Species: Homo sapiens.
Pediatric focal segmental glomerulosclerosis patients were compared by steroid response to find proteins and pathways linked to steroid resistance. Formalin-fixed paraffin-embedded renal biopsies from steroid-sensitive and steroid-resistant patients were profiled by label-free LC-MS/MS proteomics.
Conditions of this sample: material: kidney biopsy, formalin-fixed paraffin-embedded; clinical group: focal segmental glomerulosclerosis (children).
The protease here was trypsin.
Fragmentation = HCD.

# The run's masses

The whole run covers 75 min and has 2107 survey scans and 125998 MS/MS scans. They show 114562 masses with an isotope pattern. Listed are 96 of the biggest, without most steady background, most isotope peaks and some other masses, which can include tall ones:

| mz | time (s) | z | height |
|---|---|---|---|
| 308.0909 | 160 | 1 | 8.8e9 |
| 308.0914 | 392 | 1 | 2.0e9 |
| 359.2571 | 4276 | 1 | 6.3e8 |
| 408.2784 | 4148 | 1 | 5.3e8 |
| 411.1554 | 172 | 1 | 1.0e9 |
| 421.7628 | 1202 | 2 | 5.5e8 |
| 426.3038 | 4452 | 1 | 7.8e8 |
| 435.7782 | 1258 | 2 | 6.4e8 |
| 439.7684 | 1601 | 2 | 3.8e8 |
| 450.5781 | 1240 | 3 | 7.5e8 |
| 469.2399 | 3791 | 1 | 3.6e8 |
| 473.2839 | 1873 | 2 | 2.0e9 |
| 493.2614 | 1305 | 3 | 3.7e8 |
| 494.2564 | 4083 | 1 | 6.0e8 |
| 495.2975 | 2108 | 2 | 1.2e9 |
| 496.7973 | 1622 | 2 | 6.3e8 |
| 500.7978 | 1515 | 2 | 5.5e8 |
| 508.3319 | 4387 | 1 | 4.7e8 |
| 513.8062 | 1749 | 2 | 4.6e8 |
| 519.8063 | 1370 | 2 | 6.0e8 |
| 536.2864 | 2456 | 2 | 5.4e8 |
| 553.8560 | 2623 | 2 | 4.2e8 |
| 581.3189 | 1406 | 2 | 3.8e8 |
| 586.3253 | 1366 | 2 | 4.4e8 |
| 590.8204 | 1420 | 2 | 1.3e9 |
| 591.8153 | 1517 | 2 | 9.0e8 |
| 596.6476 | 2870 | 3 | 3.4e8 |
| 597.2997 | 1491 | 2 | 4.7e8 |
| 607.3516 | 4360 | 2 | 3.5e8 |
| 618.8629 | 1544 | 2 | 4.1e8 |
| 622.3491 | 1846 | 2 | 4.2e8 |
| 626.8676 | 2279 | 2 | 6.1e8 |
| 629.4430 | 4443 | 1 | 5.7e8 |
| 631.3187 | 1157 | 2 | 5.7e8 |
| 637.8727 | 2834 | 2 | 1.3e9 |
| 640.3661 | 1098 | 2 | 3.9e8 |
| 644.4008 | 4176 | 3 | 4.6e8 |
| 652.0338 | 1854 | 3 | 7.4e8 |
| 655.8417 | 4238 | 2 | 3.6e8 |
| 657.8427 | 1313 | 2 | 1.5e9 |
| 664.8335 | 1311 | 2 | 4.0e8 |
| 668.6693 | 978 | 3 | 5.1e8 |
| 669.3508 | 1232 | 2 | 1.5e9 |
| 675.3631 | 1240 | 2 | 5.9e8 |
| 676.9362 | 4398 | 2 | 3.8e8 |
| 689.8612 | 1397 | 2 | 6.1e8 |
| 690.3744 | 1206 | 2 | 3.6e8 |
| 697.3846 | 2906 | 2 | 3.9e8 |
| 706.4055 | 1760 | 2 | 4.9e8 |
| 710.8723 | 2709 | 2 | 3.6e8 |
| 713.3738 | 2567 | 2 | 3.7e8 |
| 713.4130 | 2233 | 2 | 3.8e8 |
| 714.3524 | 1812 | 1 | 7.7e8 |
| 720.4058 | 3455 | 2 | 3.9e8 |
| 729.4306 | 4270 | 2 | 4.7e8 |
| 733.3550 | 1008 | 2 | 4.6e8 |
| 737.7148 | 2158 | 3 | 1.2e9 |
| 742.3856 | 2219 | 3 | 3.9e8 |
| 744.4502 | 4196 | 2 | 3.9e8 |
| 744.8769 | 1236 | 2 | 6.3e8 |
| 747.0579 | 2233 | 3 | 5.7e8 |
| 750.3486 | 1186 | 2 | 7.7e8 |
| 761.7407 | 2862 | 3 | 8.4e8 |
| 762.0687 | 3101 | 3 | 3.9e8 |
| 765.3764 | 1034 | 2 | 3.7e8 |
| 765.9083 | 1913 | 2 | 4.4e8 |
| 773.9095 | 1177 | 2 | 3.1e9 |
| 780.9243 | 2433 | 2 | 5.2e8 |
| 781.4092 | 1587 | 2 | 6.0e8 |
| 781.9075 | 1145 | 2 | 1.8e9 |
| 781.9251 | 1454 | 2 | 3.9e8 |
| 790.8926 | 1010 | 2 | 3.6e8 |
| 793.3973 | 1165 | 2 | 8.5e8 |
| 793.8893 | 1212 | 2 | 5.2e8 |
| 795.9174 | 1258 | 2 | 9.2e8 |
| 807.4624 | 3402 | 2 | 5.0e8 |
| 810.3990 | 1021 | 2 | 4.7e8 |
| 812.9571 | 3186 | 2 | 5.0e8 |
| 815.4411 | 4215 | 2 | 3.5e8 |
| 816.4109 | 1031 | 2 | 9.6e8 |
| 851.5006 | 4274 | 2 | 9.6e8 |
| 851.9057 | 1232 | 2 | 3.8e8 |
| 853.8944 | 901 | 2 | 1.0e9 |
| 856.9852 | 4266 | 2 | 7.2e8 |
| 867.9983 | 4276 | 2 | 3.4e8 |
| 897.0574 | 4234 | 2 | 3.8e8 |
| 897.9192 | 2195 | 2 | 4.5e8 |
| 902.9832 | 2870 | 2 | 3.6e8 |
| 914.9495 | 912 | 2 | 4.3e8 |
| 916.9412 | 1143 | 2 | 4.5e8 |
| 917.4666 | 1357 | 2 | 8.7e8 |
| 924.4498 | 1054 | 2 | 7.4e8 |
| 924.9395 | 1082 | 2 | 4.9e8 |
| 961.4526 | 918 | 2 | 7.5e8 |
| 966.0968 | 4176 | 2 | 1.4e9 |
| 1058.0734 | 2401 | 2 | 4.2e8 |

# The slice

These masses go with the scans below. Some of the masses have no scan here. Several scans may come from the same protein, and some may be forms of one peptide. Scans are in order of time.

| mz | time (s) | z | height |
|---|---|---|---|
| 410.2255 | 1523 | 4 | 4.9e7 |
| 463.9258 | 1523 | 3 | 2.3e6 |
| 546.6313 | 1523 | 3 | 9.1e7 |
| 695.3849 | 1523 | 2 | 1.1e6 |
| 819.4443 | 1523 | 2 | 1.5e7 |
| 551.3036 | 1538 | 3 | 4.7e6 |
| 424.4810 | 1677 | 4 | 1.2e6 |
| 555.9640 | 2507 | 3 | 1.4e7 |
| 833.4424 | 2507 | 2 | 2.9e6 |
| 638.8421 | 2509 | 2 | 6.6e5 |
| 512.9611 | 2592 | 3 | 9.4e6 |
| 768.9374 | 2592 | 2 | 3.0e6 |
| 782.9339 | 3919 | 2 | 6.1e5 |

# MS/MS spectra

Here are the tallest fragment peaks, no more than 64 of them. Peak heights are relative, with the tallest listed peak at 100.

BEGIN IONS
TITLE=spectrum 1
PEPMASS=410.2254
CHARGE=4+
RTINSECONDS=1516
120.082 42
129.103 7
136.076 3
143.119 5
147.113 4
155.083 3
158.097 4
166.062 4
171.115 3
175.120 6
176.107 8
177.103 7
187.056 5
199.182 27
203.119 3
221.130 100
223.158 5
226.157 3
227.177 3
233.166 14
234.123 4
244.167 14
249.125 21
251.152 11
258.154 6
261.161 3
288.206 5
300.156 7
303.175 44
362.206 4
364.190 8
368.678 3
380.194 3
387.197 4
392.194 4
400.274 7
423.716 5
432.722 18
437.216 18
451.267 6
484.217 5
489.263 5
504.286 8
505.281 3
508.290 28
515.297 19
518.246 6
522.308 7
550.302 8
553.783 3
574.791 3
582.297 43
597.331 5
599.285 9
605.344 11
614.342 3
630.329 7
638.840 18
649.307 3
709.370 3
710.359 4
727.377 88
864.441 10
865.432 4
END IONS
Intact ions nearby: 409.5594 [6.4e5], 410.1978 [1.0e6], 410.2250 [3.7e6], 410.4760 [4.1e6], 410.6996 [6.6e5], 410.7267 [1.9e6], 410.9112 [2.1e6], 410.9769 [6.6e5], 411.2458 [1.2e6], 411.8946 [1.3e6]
Matched peaks: 120.082 immonium F, 129.103 y1-H2O, 143.119 int. IG-CO, 147.113 y1, 171.115 int. IG, 199.182 int. II-CO, 221.130 a2, 223.158 int. LH-CO, 226.157 y2-H2O, 227.177 int. II, 233.166 int. FI-CO, 244.167 y2, 249.125 b2, 251.152 int. LH, 258.154 y4²⁺, 261.161 int. FI, 300.156 int. IGE, 362.206 b3, 364.190 y6²⁺, 380.194 int. ELH, 400.274 y3, 423.716 y7-H2O²⁺, 432.722 y7²⁺, 437.216 int. GELH, 484.217 int. PDDR, 489.263 y8²⁺, 515.297 y4, 553.783 y9²⁺, 582.297 y10²⁺, 630.329 y5, 638.840 y11²⁺, 709.370 y6-H2O, 710.359 y6-NH3, 727.377 y6, 864.441 y7
Candidates: {"TFIIGELHPDDRPK": 0.99}

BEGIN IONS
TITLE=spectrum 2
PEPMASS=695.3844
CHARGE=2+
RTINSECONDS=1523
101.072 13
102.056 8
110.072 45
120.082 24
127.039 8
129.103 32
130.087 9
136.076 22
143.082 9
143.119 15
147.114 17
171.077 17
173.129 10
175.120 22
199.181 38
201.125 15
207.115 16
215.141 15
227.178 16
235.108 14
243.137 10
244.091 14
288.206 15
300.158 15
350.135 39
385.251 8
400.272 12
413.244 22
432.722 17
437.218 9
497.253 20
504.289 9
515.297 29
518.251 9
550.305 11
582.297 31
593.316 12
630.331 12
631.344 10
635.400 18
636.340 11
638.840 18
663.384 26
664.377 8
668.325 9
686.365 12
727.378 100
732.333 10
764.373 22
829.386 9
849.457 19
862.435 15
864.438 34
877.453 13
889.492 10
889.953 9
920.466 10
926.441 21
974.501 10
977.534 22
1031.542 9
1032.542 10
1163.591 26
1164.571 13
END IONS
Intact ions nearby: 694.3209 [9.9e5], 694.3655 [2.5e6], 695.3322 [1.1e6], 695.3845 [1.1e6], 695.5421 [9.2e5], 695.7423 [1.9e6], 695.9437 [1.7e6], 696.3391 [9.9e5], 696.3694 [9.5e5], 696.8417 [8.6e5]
Relative to scan 1, the neutral mass is about 248.12 Da lighter. The two peak together, so the shorter may have broken off the longer in the ion source. Recurring here: that scan's y3, y4, y5, y6, y7, y7²⁺, y10²⁺ and y11²⁺.
Matched peaks: 102.056 immonium E, 110.072 immonium H, 129.103 y1-H2O, 130.087 y1-NH3, 147.114 y1, 199.181 a2, 215.141 int. EL-CO, 227.178 b2, 243.137 int. EL, 300.158 int. IGE, 400.272 y3, 413.244 b4, 432.722 y7²⁺, 437.218 int. GELH, 515.297 y4, 582.297 y10²⁺, 630.331 y5, 638.840 y11²⁺, 663.384 b6, 727.378 y6, 864.438 y7, 977.534 y8, 1163.591 y10
Candidates: {"IIGELHPDDRPK": 0.99}

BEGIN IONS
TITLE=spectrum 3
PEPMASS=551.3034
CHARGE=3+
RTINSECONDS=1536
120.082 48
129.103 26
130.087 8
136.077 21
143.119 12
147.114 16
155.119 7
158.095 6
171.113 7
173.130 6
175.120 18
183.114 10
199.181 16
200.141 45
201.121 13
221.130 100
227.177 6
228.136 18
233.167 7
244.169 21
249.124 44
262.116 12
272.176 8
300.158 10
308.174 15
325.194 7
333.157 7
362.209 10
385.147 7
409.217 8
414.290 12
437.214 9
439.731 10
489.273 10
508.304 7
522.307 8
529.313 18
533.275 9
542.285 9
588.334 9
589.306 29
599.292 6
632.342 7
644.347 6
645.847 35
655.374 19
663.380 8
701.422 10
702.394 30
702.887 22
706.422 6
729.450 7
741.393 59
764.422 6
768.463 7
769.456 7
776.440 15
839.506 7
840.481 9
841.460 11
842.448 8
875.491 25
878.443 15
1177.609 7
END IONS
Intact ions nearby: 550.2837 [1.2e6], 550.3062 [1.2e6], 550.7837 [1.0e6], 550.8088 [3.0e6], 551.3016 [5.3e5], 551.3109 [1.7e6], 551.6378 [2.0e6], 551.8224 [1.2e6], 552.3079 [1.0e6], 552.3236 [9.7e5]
Against scan 1, the neutral mass is about 14.02 Da heavier. Shared peaks include scan 1's b2, b3, y1 and y2. Moved by the same mass: that scan's y3 to 414.290, y4 to 529.313, y5 to 644.347, y6 to 741.393, y7 to 878.443.
Matched peaks: 120.082 immonium F, 129.103 y1-H2O, 130.087 y1-NH3, 143.119 int. IG-CO, 147.114 y1, 171.113 int. IG, 199.181 int. II-CO, 221.130 a2, 227.177 int. II, 244.169 y2, 249.124 b2, 300.158 int. IGE, 362.209 b3, 414.290 y3, 437.214 int. GELH, 439.731 y7²⁺, 529.313 y4, 589.306 y10²⁺, 644.347 y5, 645.847 y11²⁺, 702.394 y12²⁺, 741.393 y6, 878.443 y7, 1177.609 y10
Candidates: {"TFIIGELHPDDR[Methyl]PK": 0.75, "TFIIGELHPDD[Methyl]RPK": 0.15}
These differ only in where the modification sits.

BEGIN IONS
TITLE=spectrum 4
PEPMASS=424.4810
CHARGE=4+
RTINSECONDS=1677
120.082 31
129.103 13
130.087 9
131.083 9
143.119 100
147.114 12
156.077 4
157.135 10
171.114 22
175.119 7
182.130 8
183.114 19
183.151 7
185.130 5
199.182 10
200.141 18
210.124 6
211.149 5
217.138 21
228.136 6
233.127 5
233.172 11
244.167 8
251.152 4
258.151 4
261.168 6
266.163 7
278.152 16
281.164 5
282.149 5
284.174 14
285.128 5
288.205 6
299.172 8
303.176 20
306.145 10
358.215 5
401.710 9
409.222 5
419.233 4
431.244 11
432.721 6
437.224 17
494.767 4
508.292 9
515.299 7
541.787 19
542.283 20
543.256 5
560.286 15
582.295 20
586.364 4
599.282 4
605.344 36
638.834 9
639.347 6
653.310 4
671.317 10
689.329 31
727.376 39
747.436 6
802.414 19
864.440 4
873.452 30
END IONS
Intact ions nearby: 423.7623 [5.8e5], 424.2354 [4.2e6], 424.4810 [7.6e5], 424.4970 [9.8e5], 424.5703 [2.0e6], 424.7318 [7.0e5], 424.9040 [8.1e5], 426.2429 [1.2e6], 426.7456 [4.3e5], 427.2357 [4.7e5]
Against scan 1, the neutral mass is about 57.02 Da heavier. Shared peaks include that scan's y2, y4, y4²⁺, y6, y7, y7²⁺, y10²⁺ and y11²⁺. Shifted by that mass: that scan's b2 to 306.145, b3 to 419.233.
Matched peaks: 120.082 immonium F, 129.103 y1-H2O, 130.087 y1-NH3, 131.083 a1, 147.114 y1, 244.167 y2, 258.151 y4²⁺, 278.152 a2, 306.145 b2, 419.233 b3, 432.721 y7²⁺, 515.299 y4, 582.295 y10²⁺, 638.834 y11²⁺, 727.376 y6, 864.440 y7
Candidates: {"[Carbamidomethyl]-TFIIGELHPDDRPK": 0.70}

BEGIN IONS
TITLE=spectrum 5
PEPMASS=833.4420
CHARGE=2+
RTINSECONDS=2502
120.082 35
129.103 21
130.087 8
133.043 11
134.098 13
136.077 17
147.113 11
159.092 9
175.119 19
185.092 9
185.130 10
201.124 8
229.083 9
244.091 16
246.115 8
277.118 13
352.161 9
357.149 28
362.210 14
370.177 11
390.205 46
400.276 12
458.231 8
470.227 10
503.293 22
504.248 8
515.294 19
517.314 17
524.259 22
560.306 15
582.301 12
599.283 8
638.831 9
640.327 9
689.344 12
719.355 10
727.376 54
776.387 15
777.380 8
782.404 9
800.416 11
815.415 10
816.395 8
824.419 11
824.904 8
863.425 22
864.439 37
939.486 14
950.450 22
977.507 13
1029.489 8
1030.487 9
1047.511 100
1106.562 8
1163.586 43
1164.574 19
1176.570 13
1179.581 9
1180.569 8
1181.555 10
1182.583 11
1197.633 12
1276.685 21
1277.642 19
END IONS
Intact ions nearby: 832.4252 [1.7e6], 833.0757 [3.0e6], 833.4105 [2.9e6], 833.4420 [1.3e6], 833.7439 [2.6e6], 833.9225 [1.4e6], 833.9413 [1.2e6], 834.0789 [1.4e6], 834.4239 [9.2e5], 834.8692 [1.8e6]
Compared with scan 1, this peptide measures about 28.00 Da heavier. Recurring here: that scan's y1, y4, y6, y7, y10²⁺ and y11²⁺. Moved by the same mass: that scan's b2 to 277.118, b3 to 390.205.
Matched peaks: 120.082 immonium F, 129.103 y1-H2O, 130.087 y1-NH3, 147.113 y1, 277.118 b2, 362.210 a3, 390.205 b3, 503.293 b4, 515.294 y4, 560.306 b5, 582.301 y10²⁺, 638.831 y11²⁺, 689.344 b6, 727.376 y6, 824.419 prec-H2O²⁺, 824.904 prec-NH3²⁺, 864.439 y7, 939.486 b8, 977.507 y8, 1106.562 y9, 1163.586 y10, 1276.685 y11
Candidates: {"[Formyl]-TFIIGELHPDDRPK": 0.85}

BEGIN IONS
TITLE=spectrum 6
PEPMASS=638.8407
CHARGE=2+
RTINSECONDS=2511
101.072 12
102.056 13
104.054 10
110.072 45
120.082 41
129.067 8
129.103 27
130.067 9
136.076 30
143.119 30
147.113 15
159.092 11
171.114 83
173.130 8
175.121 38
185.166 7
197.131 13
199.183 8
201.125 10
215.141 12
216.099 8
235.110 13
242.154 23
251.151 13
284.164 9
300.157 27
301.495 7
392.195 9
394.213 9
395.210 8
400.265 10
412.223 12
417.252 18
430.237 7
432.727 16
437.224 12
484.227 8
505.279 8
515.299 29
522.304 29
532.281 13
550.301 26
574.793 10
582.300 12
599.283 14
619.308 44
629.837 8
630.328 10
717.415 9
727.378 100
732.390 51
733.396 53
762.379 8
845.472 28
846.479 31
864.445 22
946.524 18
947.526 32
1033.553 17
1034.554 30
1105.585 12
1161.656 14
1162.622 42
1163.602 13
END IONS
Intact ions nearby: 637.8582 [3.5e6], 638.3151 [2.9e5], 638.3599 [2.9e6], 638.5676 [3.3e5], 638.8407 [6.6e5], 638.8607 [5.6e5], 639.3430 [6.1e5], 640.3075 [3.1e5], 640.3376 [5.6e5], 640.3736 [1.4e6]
Against scan 2, the neutral mass is about 113.09 Da lighter. Recurring here: that scan's y3, y4, y5, y6, y7, y7²⁺, y10 and y10²⁺. Shifted by that mass: scan 2's b4 to 300.157 (b3 here), b6 to 550.301 (b5 here).
Matched peaks: 102.056 immonium E, 110.072 immonium H, 129.103 y1-H2O, 143.119 a2, 147.113 y1, 171.114 b2, 300.157 b3, 400.265 y3, 432.727 y7²⁺, 515.299 y4, 522.304 a5, 532.281 b5-H2O, 550.301 b5, 582.300 y10²⁺, 629.837 prec-H2O²⁺, 630.328 y5, 727.378 y6, 762.379 b7, 864.445 y7, 1163.602 y10
Candidates: {"IGELHPDDRPK": 0.99}

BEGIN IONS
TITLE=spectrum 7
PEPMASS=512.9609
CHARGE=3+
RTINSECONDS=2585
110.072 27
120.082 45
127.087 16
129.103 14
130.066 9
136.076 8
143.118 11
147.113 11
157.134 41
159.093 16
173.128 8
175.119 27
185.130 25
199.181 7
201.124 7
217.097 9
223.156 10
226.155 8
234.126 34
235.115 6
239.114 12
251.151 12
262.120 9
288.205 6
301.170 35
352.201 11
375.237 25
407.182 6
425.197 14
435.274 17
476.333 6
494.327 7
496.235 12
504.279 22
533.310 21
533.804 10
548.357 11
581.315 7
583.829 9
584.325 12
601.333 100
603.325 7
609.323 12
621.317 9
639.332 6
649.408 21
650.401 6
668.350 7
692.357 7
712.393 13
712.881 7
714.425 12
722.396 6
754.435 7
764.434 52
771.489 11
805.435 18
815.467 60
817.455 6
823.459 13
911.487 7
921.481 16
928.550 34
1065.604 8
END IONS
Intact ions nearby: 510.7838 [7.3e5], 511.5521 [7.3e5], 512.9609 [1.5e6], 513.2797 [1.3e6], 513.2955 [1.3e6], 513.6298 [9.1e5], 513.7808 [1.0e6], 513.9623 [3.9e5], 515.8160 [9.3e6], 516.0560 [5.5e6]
Matched peaks: 110.072 immonium H, 157.134 a2, 159.093 immonium W, 173.128 int. SL-CO, 175.119 y1, 185.130 b2, 201.124 int. SL, 223.156 int. HI-CO, 239.114 int. TH, 251.151 int. HI, 288.205 y2, 301.170 y5²⁺, 352.201 int. THI, 375.237 y3, 407.182 int. WTH-H2O, 425.197 int. WTH, 496.235 int. AWTH, 504.279 y4, 533.310 y9²⁺, 583.829 y10²⁺, 601.333 y5, 609.323 b5, 668.350 y11-NH3²⁺, 712.393 y12²⁺, 714.425 y6, 722.396 b6, 805.435 b7-H2O, 815.467 y7, 823.459 b7, 928.550 y8, 1065.604 y9
Candidates: {"IAWTHITIPESLR": 0.99}
Another precursor seems to contribute: NFDTIFLR (2+, m/z 513.28): 262.120 b2, 435.274 y3, 548.357 y4, 649.408 y5, 764.434 y6

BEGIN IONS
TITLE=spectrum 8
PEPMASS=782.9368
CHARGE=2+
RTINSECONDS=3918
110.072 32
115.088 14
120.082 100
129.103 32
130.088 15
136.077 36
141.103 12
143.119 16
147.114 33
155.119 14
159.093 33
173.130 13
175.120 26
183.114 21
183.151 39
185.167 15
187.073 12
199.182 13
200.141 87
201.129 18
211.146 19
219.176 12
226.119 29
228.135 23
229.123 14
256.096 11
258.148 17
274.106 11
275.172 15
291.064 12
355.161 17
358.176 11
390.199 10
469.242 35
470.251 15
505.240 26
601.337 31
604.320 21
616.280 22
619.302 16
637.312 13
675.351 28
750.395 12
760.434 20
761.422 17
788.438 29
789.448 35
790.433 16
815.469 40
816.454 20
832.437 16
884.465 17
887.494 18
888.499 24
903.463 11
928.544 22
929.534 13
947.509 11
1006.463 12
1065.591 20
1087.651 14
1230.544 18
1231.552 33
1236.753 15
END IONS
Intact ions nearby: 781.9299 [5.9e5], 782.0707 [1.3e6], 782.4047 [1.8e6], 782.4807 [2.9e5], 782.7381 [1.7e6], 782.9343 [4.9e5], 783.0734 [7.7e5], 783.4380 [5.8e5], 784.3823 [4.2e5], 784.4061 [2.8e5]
Matched peaks: 110.072 immonium H, 159.093 immonium W, 175.120 y1, 601.337 y5, 619.302 b5-H2O, 637.312 b5, 750.395 b6, 815.469 y7, 928.544 y8, 1065.591 y9
Candidates: {"[Formyl]-IAWTHITIPESLR": 0.40}

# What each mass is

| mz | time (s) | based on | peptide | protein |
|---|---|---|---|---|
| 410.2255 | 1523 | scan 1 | TFIIGELHPDDRPK | CYB5A |
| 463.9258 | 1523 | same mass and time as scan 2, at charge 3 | IIGELHPDDRPK | CYB5A |
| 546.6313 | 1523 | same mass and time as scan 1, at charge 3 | TFIIGELHPDDRPK | CYB5A |
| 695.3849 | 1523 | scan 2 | IIGELHPDDRPK | CYB5A |
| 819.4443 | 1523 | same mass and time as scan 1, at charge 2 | TFIIGELHPDDRPK | CYB5A |
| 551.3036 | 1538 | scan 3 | TFIIGELHPDDR[Methyl]PK (site uncertain) | CYB5A |
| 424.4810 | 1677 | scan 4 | [Carbamidomethyl]-TFIIGELHPDDRPK (uncertain) | CYB5A, if the peptide is right |
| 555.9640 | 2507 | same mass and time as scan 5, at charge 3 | [Formyl]-TFIIGELHPDDRPK | CYB5A |
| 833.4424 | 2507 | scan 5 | [Formyl]-TFIIGELHPDDRPK | CYB5A |
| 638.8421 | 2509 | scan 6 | IGELHPDDRPK | CYB5A |
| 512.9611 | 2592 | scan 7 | IAWTHITIPESLR | TOLLIP |
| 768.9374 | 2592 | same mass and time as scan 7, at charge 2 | IAWTHITIPESLR | TOLLIP |
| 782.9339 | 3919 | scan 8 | [Formyl]-IAWTHITIPESLR (only a guess) | TOLLIP, if the peptide is right |

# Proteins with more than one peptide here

- Scans 1, 2, 3, 5 and 6: 3 peptides of Cytochrome b5 (CYB5A, P00167). These scans cover residues 78-91 of its 134 residues. Scan 4 may belong here too.